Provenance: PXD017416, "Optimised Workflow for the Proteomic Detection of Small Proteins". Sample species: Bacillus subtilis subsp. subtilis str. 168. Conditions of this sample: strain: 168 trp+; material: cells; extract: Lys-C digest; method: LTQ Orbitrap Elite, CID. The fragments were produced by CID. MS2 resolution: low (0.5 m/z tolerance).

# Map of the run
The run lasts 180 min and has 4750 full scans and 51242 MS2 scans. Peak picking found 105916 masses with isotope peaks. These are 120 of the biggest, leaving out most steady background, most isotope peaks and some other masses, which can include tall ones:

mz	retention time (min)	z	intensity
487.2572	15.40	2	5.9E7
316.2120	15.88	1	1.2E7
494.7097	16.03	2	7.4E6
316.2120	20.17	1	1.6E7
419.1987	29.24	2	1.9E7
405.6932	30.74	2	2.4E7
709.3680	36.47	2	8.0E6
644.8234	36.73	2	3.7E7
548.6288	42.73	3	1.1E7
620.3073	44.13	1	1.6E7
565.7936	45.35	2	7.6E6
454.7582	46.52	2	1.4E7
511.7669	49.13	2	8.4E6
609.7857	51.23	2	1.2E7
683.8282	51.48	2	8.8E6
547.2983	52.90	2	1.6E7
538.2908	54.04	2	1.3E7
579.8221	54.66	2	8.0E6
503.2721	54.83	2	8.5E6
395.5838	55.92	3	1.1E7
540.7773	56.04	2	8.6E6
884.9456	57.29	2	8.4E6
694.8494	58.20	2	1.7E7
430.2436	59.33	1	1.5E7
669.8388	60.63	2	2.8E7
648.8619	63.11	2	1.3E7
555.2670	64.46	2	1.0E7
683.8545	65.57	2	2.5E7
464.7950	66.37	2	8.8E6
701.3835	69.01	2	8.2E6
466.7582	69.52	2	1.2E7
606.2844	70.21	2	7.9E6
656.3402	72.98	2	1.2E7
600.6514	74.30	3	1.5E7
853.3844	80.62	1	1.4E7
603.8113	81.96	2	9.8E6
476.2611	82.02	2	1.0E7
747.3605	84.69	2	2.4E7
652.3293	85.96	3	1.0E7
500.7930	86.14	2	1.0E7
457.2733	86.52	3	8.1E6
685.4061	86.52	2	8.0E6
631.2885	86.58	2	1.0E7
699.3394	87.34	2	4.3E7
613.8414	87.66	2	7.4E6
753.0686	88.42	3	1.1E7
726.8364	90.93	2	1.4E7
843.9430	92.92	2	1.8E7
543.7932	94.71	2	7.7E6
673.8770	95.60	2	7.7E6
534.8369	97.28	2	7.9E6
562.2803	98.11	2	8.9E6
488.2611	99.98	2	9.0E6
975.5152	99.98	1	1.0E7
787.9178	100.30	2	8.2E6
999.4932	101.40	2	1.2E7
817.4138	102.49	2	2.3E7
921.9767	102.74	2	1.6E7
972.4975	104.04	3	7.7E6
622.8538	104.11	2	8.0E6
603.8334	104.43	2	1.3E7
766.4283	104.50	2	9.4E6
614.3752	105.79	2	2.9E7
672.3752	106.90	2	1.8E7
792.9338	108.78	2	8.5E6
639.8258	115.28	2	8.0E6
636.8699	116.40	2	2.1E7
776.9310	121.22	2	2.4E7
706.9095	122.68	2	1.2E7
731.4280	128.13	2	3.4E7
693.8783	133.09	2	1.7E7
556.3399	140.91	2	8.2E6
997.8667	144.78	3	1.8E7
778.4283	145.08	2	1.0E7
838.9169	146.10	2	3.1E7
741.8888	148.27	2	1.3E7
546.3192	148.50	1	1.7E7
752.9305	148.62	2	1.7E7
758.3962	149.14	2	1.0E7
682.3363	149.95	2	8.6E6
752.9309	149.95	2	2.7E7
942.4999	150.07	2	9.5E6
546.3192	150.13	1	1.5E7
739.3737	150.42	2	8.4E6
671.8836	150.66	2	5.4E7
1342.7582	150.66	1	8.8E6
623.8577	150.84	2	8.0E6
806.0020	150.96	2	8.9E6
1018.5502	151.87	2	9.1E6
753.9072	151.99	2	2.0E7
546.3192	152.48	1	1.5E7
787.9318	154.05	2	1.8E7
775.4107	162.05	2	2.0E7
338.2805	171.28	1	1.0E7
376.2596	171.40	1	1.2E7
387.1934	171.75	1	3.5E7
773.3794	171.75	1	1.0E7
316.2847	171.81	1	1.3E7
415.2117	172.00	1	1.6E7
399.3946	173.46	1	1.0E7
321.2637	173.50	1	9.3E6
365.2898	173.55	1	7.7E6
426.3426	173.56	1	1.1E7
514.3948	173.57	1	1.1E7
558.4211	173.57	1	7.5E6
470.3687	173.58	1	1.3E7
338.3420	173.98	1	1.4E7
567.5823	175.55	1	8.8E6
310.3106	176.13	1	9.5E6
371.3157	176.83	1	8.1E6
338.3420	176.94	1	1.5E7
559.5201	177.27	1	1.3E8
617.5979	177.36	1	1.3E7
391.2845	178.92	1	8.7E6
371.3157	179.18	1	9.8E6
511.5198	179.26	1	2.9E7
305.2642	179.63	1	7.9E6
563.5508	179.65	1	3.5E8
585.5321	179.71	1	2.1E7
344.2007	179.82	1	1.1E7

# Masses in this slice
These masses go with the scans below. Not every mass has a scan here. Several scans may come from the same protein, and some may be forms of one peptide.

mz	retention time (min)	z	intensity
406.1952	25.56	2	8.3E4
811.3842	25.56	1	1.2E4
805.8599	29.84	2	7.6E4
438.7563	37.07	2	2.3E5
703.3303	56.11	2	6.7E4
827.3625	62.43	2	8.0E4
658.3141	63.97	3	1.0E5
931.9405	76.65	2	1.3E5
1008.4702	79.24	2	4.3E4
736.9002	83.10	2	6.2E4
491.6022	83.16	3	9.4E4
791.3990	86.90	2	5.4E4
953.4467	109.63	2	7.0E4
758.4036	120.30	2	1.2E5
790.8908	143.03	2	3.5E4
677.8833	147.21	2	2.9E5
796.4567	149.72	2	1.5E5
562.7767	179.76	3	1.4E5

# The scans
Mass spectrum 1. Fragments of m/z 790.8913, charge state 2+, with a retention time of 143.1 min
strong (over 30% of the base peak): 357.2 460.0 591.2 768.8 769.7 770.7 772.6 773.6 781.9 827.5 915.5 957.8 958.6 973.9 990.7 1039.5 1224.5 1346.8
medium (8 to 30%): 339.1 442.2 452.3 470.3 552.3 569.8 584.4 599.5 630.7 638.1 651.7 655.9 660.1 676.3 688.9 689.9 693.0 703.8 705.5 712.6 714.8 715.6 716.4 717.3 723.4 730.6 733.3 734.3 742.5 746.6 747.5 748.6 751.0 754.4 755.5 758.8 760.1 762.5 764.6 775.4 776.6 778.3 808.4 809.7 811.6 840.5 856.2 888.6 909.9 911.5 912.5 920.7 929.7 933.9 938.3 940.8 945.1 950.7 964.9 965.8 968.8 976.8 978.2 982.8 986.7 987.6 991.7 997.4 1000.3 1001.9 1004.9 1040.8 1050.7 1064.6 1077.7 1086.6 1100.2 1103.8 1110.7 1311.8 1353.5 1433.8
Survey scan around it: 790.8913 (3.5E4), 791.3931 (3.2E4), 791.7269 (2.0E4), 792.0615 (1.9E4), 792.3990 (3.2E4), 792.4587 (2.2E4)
Interpreted peaks: 357.2 y_3 +PLK | 470.3 y_4 +L | 584.4 y_5 +N | 827.5 y_7 +GW | 990.7 y_8 +Y | 1103.8 y_9 +L | 591.2 b_5 | 754.4 b_6 +Y | 997.4 b_8 +GW | 1224.5 b_10 +NL | 452.3 y_4-H2O | 781.9 precursor-H2O 2+ | 991.7 y_8 13C
Best candidate: [Carbamyl]-MSSELYGWNLPLK
Posterior probability: 0.90
Alternatives: none close
Protein: 6-phosphogluconate dehydrogenase, NAD(+)-dependent, decarboxylating (gntZ, P12013)

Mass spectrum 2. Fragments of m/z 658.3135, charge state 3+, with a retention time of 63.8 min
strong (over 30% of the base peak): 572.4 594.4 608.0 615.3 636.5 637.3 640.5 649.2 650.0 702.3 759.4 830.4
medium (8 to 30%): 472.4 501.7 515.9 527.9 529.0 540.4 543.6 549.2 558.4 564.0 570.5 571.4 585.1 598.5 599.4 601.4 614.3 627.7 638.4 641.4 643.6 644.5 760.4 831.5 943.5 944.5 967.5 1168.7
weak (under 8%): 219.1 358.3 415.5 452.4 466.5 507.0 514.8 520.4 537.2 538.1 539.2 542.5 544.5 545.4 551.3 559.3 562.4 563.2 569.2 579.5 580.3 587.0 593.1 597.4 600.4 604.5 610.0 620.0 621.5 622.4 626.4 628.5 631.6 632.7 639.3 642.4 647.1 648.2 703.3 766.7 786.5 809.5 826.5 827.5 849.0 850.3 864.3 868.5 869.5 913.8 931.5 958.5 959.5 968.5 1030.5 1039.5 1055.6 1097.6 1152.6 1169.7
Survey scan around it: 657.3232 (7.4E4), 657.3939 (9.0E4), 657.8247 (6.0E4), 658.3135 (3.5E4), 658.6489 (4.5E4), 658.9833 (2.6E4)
Interpreted peaks: 702.3 y_6 | 759.4 y_7 +G | 830.4 y_8 +A | 943.5 y_9 +L | 472.4 y_9 2+ | 579.5 y_11 2+ +DV | 643.6 y_12 2+ +Q | 615.3 y_17 3+ | 1030.5 b_9 | 515.9 b_9 2+ | 572.4 b_10 2+ +L | 608.0 b_11 2+ +A | 636.5 b_12 2+ +G | 570.5 y_11-H2O 2+ | 703.3 y_6 13C | 760.4 y_7 13C | 831.5 y_8 13C | 944.5 y_9 13C
Best candidate: EERMAAQDVLAGPEAEEK
Posterior probability: 0.99
Alternatives: none close
Protein: 6-phosphogluconate dehydrogenase, NAD(+)-dependent, decarboxylating (gntZ, P12013)

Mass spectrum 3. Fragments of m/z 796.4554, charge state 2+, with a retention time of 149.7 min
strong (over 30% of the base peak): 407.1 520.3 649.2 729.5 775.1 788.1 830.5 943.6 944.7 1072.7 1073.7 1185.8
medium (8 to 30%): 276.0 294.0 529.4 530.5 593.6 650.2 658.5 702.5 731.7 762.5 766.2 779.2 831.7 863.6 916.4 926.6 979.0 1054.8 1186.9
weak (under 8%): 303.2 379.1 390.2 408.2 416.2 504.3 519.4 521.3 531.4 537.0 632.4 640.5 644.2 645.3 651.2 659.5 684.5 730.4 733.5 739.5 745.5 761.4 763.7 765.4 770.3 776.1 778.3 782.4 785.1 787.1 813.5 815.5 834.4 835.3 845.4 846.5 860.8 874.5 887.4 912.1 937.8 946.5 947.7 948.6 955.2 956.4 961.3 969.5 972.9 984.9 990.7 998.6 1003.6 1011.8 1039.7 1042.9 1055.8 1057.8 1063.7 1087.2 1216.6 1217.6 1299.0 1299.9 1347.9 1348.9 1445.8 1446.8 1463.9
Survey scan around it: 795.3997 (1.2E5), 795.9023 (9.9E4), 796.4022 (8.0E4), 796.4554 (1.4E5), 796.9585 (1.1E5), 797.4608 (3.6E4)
Interpreted peaks: 303.2 y_2 +RK | 529.4 y_4 +IL | 658.5 y_5 +E | 729.5 y_6 +A | 830.5 y_7 +T | 943.6 y_8 +I | 1072.7 y_9 +E | 1185.8 y_10 +I | 593.6 y_10 2+ | 731.7 y_12 2+ +YL | 294.0 b_2 +[Carbamyl]-SY | 407.1 b_3 +L | 520.3 b_4 +I | 762.5 b_6 +EI | 863.6 b_7 +T | 1063.7 b_9 +AE | 1445.8 b_12 +ILR | 640.5 y_5-H2O | 813.5 y_7-NH3 | 926.6 y_8-NH3 | 276.0 b_2-H2O | 845.4 b_7-H2O | 916.4 b_8-H2O | 408.2 b_3 13C | 521.3 b_4 13C | 530.5 y_4 13C | 659.5 y_5 13C | 730.4 y_6 13C | 763.7 b_6 13C | 831.7 y_7 13C | 944.7 y_8 13C | 1073.7 y_9 13C | 1186.9 y_10 13C | 1446.8 b_12 13C
Best candidate: [Carbamyl]-SYLIEITAEILRK
Posterior probability: 0.90
Alternatives: none close
Protein: 6-phosphogluconate dehydrogenase, NAD(+)-dependent, decarboxylating (gntZ, P12013)

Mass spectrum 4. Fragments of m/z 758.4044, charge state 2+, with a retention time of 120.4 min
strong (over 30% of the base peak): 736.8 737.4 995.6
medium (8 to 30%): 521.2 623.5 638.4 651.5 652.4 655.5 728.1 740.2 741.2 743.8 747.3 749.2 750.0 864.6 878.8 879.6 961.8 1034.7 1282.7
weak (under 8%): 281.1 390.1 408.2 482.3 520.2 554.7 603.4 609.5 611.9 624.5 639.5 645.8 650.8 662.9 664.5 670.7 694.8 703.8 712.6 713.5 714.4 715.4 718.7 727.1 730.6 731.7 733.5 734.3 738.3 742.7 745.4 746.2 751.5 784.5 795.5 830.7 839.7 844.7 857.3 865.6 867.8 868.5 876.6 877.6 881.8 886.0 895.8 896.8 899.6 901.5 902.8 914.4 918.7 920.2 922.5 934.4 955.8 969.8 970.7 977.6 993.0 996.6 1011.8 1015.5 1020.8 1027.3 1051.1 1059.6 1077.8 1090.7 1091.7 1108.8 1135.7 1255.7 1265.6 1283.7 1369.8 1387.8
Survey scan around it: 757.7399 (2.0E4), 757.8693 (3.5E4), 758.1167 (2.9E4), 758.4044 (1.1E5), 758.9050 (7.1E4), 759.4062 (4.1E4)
Interpreted peaks: 482.3 y_4 | 638.4 y_5 +R | 751.5 y_6 +L | 864.6 y_7 +I | 995.6 y_8 +M | 1108.8 y_9 +L | 655.5 y_11 2+ +SN | 408.2 b_3 +[Carbamyl]-YSN | 521.2 b_4 +L | 652.4 b_5 +M | 1034.7 b_8 +ILR | 1135.7 b_9 +T | 1282.7 b_10 +F | 1369.8 b_11 +S | 733.5 y_6-H2O | 977.6 y_8-H2O | 1090.7 y_9-H2O | 1091.7 y_9-NH3 | 737.4 a_6 | 749.2 precursor-H2O 2+ | 639.5 y_5 13C | 865.6 y_7 13C | 996.6 y_8 13C | 1283.7 b_10 13C
Best candidate: [Carbamyl]-YSNLMILRTFSK
Posterior probability: 0.90
Alternatives: none close
Protein: Histidinol-phosphate aminotransferase (hisC, P17731)

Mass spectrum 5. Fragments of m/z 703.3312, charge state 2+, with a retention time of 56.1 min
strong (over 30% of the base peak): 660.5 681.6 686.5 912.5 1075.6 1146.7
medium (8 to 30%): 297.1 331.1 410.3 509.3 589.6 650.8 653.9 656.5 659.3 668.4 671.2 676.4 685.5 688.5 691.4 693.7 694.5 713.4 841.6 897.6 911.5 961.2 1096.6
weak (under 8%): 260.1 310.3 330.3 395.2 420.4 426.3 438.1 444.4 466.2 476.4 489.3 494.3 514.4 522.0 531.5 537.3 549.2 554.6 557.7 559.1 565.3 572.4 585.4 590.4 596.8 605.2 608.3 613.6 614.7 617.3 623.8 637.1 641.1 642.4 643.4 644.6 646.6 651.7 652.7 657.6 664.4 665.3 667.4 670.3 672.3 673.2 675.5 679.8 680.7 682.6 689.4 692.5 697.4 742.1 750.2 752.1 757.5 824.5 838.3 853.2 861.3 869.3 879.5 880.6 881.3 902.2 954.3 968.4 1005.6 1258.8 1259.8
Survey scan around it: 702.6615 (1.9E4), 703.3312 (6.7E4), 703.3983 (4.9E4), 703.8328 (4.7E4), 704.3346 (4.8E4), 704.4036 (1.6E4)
Interpreted peaks: 310.3 y_2 +YK | 509.3 y_4 +AQ | 656.5 y_5 +F | 713.4 y_6 +G | 841.6 y_7 +Q | 912.5 y_8 +A | 1075.6 y_9 +Y | 1146.7 y_10 +A | 653.9 y_11 2+ +C[Carbamidomethyl] | 260.1 b_2 +VC[Carbamidomethyl] | 331.1 b_3 +A | 494.3 b_4 +Y | 565.3 b_5 +A | 897.6 b_8 +QGF | 968.4 b_9 +A | 1096.6 b_10 +Q | 420.4 y_3-H2O | 824.5 y_7-NH3 | 476.4 b_4-H2O | 676.4 b_6-NH3 | 879.5 b_8-H2O | 466.2 a_4 | 537.3 a_5 | 694.5 precursor-H2O 2+ | 657.6 y_5 13C
Best candidate: VC[Carbamidomethyl]AYAQGFAQYK
Posterior probability: 0.99
Alternatives: none close
Protein: 6-phosphogluconate dehydrogenase, NAD(+)-dependent, decarboxylating (gntZ, P12013)

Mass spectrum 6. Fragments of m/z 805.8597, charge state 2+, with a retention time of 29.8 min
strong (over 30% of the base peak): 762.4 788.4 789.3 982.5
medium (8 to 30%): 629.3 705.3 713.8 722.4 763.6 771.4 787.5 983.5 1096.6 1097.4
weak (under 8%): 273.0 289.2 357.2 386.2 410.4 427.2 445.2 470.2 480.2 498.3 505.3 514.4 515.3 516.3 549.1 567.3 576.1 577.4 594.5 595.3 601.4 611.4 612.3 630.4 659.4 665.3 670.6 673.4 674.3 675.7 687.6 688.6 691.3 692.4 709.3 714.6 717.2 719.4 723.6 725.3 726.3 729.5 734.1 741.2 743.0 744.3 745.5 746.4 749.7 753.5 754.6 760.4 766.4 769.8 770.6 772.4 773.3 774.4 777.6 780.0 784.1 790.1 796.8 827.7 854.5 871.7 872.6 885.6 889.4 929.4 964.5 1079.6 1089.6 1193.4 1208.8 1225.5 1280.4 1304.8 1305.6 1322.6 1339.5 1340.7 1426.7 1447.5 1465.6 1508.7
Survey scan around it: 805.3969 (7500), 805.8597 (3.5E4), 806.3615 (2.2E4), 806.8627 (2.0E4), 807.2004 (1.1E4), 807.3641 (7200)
Interpreted peaks: 505.3 y_5 | 665.3 y_6 +C[Carbamidomethyl] | 722.4 y_7 +G | 885.6 y_8 +Y | 982.5 y_9 +P | 1096.6 y_10 +N | 1225.5 y_11 +E | 1339.5 y_12 +N | 1426.7 y_13 +S | 713.8 y_13 2+ | 515.3 b_5 | 629.3 b_6 +N | 726.3 b_7 +P | 889.4 b_8 +Y | 1193.4 b_11 +GC[Carbamidomethyl]S | 705.3 y_7-NH3 | 964.5 y_9-H2O | 498.3 b_5-NH3 | 611.4 b_6-H2O | 612.3 b_6-NH3 | 929.4 b_9-NH3 | 601.4 a_6 | 630.4 b_6 13C | 983.5 y_9 13C | 1097.4 y_10 13C
Best candidate: LASNENPYGC[Carbamidomethyl]SEAAK
Posterior probability: 0.99
Alternatives: none close
Protein: Histidinol-phosphate aminotransferase (hisC, P17731)

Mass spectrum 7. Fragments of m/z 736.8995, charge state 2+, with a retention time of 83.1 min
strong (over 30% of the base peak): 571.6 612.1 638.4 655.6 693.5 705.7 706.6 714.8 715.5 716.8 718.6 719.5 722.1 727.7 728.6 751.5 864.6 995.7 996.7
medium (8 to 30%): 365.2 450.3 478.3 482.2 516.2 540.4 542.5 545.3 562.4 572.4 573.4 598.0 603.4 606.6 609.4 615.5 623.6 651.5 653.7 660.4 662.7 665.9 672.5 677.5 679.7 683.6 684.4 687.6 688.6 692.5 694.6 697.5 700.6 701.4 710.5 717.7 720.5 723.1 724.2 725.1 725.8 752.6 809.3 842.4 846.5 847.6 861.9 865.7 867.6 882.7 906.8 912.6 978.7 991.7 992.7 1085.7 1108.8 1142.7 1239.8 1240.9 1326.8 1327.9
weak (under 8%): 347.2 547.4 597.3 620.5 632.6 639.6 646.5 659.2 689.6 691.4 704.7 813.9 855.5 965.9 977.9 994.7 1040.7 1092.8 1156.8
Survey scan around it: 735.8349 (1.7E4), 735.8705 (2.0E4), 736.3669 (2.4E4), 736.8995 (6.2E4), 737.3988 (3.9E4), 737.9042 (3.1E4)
Compared with scan 4, this peptide measures about 43.01 Da lighter. The peaks in common include that scan's y_4, y_5, y_6, y_7, y_8, y_9 and y_11 2+. Moved by the same mass: that scan's b_3 to 365.2, b_4 to 478.3, b_5 to 609.4, b_8 to 991.7, b_9 to 1092.8.
Interpreted peaks: 482.2 y_4 | 638.4 y_5 +R | 751.5 y_6 +L | 864.6 y_7 +I | 995.7 y_8 +M | 1108.8 y_9 +L | 612.1 y_10 2+ +N | 655.6 y_11 2+ +S | 365.2 b_3 +YSN | 478.3 b_4 +L | 609.4 b_5 +M | 991.7 b_8 +ILR | 1092.8 b_9 +T | 1239.8 b_10 +F | 1326.8 b_11 +S | 620.5 y_5-H2O | 978.7 y_8-NH3 | 646.5 y_11-H2O 2+ | 347.2 b_3-H2O | 450.3 a_4 | 727.7 precursor-H2O 2+ | 639.6 y_5 13C | 752.6 y_6 13C | 865.7 y_7 13C | 996.7 y_8 13C | 1240.9 b_10 13C | 1327.9 b_11 13C
Best candidate: YSNLMILRTFSK
Posterior probability: 0.99
Alternatives: none close
Protein: Histidinol-phosphate aminotransferase (hisC, P17731)

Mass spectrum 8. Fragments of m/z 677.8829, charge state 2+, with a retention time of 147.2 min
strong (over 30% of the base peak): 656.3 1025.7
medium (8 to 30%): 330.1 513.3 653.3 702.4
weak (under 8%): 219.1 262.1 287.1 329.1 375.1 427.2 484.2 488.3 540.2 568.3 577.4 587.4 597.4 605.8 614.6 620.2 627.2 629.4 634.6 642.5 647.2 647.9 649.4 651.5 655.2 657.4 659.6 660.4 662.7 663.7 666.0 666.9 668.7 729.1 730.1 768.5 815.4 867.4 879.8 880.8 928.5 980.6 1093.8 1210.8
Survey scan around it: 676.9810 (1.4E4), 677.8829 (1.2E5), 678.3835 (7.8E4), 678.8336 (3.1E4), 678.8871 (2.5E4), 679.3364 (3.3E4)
Interpreted peaks: 262.1 y_2 +DK | 375.1 y_3 +L | 488.3 y_4 +I | 587.4 y_5 +V | 702.4 y_6 +D | 815.4 y_7 +I | 928.5 y_8 +L | 1025.7 y_9 +P | 513.3 y_9 2+ | 577.4 y_10 2+ +Q | 1210.8 y_11 +G | 605.8 y_11 2+ | 330.1 b_3 +[Carbamyl]-TGQ | 540.2 b_5 +PL | 653.3 b_6 +I | 867.4 b_8 +DV | 980.6 b_9 +I | 568.3 y_10-H2O 2+
Best candidate: [Carbamyl]-TGQPLIDVILDK
Posterior probability: 0.85
Alternatives: none close
Protein: 6-phosphogluconate dehydrogenase, NAD(+)-dependent, decarboxylating (gntZ, P12013)

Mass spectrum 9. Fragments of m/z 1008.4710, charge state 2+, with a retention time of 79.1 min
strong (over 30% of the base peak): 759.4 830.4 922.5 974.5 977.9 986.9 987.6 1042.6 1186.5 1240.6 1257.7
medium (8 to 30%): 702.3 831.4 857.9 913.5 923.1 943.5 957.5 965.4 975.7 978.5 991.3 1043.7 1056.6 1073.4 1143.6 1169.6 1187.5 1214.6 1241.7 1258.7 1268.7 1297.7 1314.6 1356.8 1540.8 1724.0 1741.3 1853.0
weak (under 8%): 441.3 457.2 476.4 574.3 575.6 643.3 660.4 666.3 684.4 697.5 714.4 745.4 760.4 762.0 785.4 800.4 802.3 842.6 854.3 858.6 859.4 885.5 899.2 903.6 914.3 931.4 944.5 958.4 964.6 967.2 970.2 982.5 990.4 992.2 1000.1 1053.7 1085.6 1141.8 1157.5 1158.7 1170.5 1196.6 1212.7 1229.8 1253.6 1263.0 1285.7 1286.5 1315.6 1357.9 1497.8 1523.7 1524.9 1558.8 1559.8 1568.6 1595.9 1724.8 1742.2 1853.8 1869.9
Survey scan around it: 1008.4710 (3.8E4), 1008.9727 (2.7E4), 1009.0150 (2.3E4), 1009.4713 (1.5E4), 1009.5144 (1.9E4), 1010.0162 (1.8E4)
Relative to scan 2, the neutral mass is about 43.01 Da heavier. Shared peaks include scan 2's y_6, y_7, y_8 and y_9. Shifted by that mass: that scan's b_9 to 1073.4.
Interpreted peaks: 476.4 y_4 | 702.3 y_6 +PE | 759.4 y_7 +G | 830.4 y_8 +A | 943.5 y_9 +L | 1042.6 y_10 +V | 1157.5 y_11 +D | 1285.7 y_12 +Q | 1356.8 y_13 +A | 1558.8 y_15 +MA | 857.9 y_16 2+ +R | 922.5 y_17 2+ +E | 660.4 b_5 | 859.4 b_7 +AQ | 974.5 b_8 +D | 1073.4 b_9 +V | 1186.5 b_10 +L | 1257.7 b_11 +A | 1314.6 b_12 +G | 1540.8 b_14 +PE | 1869.9 b_17 +AEE | 684.4 y_6-H2O | 1268.7 y_12-NH3 | 913.5 y_17-H2O 2+ | 441.3 b_3-NH3 | 643.3 b_5-NH3 | 714.4 b_6-NH3 | 957.5 b_8-NH3 | 1169.6 b_10-NH3 | 1240.6 b_11-NH3 | 1523.7 b_14-NH3 | 760.4 y_7 13C | 944.5 y_9 13C | 958.4 b_8-NH3 13C | 1043.7 y_10 13C | 1170.5 b_10-NH3 13C | 1187.5 b_10 13C | 1241.7 b_11-NH3 13C | 1258.7 b_11 13C | 1315.6 b_12 13C | 1357.9 y_13 13C | 1559.8 y_15 13C
Best candidate: [Carbamyl]-EERMAAQDVLAGPEAEEK
Posterior probability: 0.85
Alternatives: none close
Protein: 6-phosphogluconate dehydrogenase, NAD(+)-dependent, decarboxylating (gntZ, P12013)

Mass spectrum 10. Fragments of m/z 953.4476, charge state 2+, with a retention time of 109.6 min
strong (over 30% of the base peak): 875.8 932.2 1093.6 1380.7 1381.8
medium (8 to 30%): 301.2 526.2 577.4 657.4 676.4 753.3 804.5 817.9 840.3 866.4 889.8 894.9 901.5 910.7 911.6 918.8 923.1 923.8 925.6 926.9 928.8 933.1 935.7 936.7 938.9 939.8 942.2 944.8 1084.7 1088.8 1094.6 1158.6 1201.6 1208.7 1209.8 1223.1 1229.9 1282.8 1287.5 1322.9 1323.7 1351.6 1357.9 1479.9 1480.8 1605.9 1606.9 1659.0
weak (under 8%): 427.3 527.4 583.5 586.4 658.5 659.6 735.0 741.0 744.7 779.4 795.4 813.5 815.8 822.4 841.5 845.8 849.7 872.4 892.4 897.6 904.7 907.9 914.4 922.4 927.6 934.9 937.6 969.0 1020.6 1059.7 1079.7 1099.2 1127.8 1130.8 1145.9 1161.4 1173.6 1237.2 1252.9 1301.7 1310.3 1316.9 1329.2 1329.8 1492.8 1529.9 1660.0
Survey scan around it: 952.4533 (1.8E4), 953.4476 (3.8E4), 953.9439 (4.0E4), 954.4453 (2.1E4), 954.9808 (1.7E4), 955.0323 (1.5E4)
Interpreted peaks: 301.2 y_3 +GPK | 577.4 y_5 +YI | 676.4 y_6 +V | 1093.6 y_9 +PC[Carbamidomethyl]C[Carbamidomethyl] | 1208.7 y_10 +D | 1323.7 y_11 +D | 1380.7 y_12 +G | 1479.9 y_13 +V | 804.5 y_14 2+ +Q | 840.3 y_15 2+ +A | 875.8 y_16 2+ +A | 427.3 b_4 | 583.5 b_6 +VG | 813.5 b_8 +DD | 1492.8 b_13 | 1605.9 b_14 +I | 795.4 b_8-H2O | 892.4 b_9-H2O | 1301.7 a_12 | 944.8 precursor-H2O 2+ | 1094.6 y_9 13C | 1209.8 y_10 13C | 1381.8 y_12 13C | 1480.8 y_13 13C
Best candidate: [Carbamyl]-IAAQVGDDPC[Carbamidomethyl]C[Carbamidomethyl]VYIGPK
Posterior probability: 0.85
Alternatives: none close
Protein: 6-phosphogluconate dehydrogenase, NAD(+)-dependent, decarboxylating (gntZ, P12013)

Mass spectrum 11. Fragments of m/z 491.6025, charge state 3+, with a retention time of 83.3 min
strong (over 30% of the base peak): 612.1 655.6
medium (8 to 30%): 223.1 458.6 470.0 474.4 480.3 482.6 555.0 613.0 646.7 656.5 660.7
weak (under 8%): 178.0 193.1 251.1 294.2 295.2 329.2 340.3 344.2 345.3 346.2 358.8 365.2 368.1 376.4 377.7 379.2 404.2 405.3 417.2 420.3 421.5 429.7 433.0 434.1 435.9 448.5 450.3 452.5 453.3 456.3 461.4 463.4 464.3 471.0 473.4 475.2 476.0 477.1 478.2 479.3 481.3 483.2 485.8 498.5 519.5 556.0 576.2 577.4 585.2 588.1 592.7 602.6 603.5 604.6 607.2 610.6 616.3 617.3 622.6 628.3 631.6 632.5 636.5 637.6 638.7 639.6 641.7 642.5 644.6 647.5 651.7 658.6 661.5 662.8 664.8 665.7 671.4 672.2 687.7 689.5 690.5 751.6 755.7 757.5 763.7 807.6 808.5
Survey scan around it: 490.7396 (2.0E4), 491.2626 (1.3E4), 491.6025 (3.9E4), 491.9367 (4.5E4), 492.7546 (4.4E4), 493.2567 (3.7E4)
The same neutral mass as scan 7, at another charge and at about the same time. Recurring here: scan 7's b_3, y_10 2+ and y_11 2+.
Interpreted peaks: 433.0 y_7 2+ | 498.5 y_8 2+ +M | 555.0 y_9 2+ +L | 612.1 y_10 2+ +N | 655.6 y_11 2+ +S | 251.1 b_2 +YS | 365.2 b_3 +N | 223.1 a_2 | 646.7 y_11-H2O 2+ or y_11-NH3 2+
Best candidate: YSNLMILRTFSK
Posterior probability: 0.99
Alternatives: none close
Protein: Histidinol-phosphate aminotransferase (hisC, P17731)

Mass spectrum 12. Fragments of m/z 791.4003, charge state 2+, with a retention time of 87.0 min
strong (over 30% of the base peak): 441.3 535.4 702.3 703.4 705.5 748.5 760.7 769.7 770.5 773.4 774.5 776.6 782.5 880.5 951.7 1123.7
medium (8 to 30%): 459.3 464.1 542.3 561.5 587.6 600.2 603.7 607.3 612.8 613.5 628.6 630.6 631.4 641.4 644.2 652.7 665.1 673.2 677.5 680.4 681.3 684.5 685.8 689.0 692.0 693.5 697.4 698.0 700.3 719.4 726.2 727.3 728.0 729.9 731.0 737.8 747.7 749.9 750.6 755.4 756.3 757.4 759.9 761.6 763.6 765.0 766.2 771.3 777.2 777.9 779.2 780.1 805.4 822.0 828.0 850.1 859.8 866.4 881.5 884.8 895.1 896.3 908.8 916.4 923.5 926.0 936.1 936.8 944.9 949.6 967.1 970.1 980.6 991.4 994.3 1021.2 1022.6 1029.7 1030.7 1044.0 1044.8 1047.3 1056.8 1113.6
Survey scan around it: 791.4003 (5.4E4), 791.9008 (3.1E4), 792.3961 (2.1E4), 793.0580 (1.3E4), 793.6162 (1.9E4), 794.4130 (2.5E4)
Interpreted peaks: 535.4 y_4 | 880.5 y_7 +PTF | 951.7 y_8 +A | 1022.6 y_9 +A | 1123.7 y_10 +T | 459.3 b_4 | 631.4 b_6 +TA | 702.3 b_7 +A | 542.3 b_5-H2O | 782.5 precursor-H2O 2+ | 703.4 b_7 13C | 881.5 y_7 13C
Best candidate: [Carbamyl]-TNTVTAAPTFPQYK
Posterior probability: 0.35
Alternatives: none close
Protein: Histidinol-phosphate aminotransferase (hisC, P17731), if the peptide is right

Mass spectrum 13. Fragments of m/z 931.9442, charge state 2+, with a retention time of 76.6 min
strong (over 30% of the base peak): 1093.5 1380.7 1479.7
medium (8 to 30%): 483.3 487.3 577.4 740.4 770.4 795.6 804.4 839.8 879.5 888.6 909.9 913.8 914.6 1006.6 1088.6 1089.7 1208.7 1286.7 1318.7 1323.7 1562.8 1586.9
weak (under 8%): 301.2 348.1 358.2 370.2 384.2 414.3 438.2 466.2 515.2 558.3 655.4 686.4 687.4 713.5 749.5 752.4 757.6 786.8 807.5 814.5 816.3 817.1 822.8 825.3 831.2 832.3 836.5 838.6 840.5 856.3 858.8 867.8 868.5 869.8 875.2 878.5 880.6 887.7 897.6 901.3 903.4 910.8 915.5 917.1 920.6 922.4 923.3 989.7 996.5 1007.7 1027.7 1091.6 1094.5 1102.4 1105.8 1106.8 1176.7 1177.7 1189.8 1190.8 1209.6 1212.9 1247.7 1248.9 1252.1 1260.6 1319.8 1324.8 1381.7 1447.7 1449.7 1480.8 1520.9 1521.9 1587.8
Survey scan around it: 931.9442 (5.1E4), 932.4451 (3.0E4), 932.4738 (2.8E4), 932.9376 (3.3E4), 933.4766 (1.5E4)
Against scan 10, this peptide measures about 43.01 Da lighter. The peaks in common include that scan's y_3, y_5, y_9, y_10, y_11, y_12, y_13 and y_14 2+. Moved by the same mass: that scan's b_8 to 770.4, b_13 to 1449.7, b_14 to 1562.8.
Interpreted peaks: 301.2 y_3 +GPK | 414.3 y_4 +I | 577.4 y_5 +Y | 836.5 y_7 +C[Carbamidomethyl]V | 996.5 y_8 +C[Carbamidomethyl] | 1093.5 y_9 +P | 1208.7 y_10 +D | 1323.7 y_11 +D | 1380.7 y_12 +G | 1479.7 y_13 +V | 740.4 y_13 2+ | 804.4 y_14 2+ +Q | 483.3 b_5 | 655.4 b_7 +GD | 770.4 b_8 +D | 1027.7 b_10 +PC[Carbamidomethyl] | 1286.7 b_12 +C[Carbamidomethyl]V | 1449.7 b_13 +Y | 1562.8 b_14 +I | 795.6 y_14-H2O 2+ | 752.4 b_8-H2O | 1094.5 y_9 13C | 1209.6 y_10 13C | 1324.8 y_11 13C | 1381.7 y_12 13C | 1480.8 y_13 13C
Best candidate: IAAQVGDDPC[Carbamidomethyl]C[Carbamidomethyl]VYIGPK
Posterior probability: 0.99
Alternatives: none close
Protein: 6-phosphogluconate dehydrogenase, NAD(+)-dependent, decarboxylating (gntZ, P12013)

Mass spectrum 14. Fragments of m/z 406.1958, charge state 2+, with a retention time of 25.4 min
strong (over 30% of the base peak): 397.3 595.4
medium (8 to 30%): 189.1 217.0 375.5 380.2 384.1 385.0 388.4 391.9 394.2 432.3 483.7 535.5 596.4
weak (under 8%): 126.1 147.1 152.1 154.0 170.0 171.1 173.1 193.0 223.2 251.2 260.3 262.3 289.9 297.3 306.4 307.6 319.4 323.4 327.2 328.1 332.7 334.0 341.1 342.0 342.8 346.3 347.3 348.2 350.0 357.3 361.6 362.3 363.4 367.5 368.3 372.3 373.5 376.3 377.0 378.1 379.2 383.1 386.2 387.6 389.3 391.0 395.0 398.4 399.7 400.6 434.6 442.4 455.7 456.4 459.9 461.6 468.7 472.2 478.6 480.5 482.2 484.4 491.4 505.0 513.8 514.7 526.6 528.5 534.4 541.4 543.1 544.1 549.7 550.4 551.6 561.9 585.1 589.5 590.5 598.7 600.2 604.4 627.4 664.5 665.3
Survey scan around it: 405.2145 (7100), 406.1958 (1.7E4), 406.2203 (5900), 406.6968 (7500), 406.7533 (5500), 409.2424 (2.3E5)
Interpreted peaks: 147.1 y_1 +K | 375.5 y_3 +LD | 432.3 y_4 +G | 595.4 y_5 +Y | 217.0 b_2 +SE | 380.2 b_3 +Y | 189.1 a_2 | 397.3 precursor-H2O 2+ | 596.4 y_5 13C
Best candidate: SEYGLDK
Posterior probability: 0.95
Alternatives: none close
Protein: Histidinol-phosphate aminotransferase (hisC, P17731)

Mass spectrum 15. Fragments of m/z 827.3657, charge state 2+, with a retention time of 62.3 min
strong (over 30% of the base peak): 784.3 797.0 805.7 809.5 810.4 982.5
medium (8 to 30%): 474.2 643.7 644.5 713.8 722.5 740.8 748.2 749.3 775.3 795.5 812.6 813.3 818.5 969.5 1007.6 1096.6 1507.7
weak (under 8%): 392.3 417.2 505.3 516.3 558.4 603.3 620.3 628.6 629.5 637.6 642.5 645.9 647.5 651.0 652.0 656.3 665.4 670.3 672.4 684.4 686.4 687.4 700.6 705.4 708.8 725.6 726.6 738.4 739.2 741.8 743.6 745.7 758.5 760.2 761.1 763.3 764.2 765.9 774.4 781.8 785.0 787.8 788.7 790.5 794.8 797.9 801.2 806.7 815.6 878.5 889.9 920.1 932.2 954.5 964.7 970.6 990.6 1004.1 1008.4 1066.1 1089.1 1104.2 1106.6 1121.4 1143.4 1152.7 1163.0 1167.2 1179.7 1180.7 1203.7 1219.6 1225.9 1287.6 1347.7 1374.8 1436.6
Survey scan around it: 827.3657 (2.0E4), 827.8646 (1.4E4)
Against scan 6, the neutral mass is about 43.01 Da heavier. The peaks in common include that scan's y_5, y_6, y_7, y_9, y_10 and y_13 2+. Shifted by that mass: scan 6's b_5 to 558.4, b_6 to 672.4.
Interpreted peaks: 505.3 y_5 | 665.4 y_6 +C[Carbamidomethyl] | 722.5 y_7 +G | 982.5 y_9 +PY | 1096.6 y_10 +N | 713.8 y_13 2+ +SNE | 749.3 y_14 2+ +A | 558.4 b_5 | 672.4 b_6 +N | 1436.6 b_13 | 1507.7 b_14 +A | 647.5 y_6-H2O | 1219.6 b_11-NH3 | 1347.7 b_12-H2O | 644.5 a_6 | 818.5 precursor-H2O 2+
Best candidate: [Carbamyl]-LASNENPYGC[Carbamidomethyl]SEAAK
Posterior probability: 0.90
Alternatives: none close
Protein: Histidinol-phosphate aminotransferase (hisC, P17731)

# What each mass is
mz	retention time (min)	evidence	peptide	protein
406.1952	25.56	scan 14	SEYGLDK	hisC
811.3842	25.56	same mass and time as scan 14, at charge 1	SEYGLDK	hisC
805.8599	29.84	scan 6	LASNENPYGC[Carbamidomethyl]SEAAK	hisC
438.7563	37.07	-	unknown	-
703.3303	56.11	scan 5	VC[Carbamidomethyl]AYAQGFAQYK	gntZ
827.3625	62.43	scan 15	[Carbamyl]-LASNENPYGC[Carbamidomethyl]SEAAK	hisC
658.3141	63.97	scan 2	EERMAAQDVLAGPEAEEK	gntZ
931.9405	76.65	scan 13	IAAQVGDDPC[Carbamidomethyl]C[Carbamidomethyl]VYIGPK	gntZ
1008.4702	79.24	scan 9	[Carbamyl]-EERMAAQDVLAGPEAEEK	gntZ
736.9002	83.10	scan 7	YSNLMILRTFSK	hisC
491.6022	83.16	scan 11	YSNLMILRTFSK	hisC
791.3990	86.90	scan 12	[Carbamyl]-TNTVTAAPTFPQYK (only a guess)	hisC, if the peptide is right
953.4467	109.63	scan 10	[Carbamyl]-IAAQVGDDPC[Carbamidomethyl]C[Carbamidomethyl]VYIGPK	gntZ
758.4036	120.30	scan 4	[Carbamyl]-YSNLMILRTFSK	hisC
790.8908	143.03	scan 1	[Carbamyl]-MSSELYGWNLPLK	gntZ
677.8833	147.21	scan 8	[Carbamyl]-TGQPLIDVILDK	gntZ
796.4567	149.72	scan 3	[Carbamyl]-SYLIEITAEILRK	gntZ
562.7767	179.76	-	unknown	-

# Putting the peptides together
- Scans 1, 2, 3, 5, 8, 9, 10 and 13: 6 peptides of 6-phosphogluconate dehydrogenase, NAD(+)-dependent, decarboxylating (gntZ, P12013). These scans cover residues 158-174, 227-239, 244-255, 293-310 and 330-354 of its 468 residues.
- Scans 4, 6, 7, 11, 14 and 15: 3 peptides of Histidinol-phosphate aminotransferase (hisC, P17731). These scans cover residues 24-30, 34-48 and 212-223 of its 360 residues. Scan 12 may belong here too.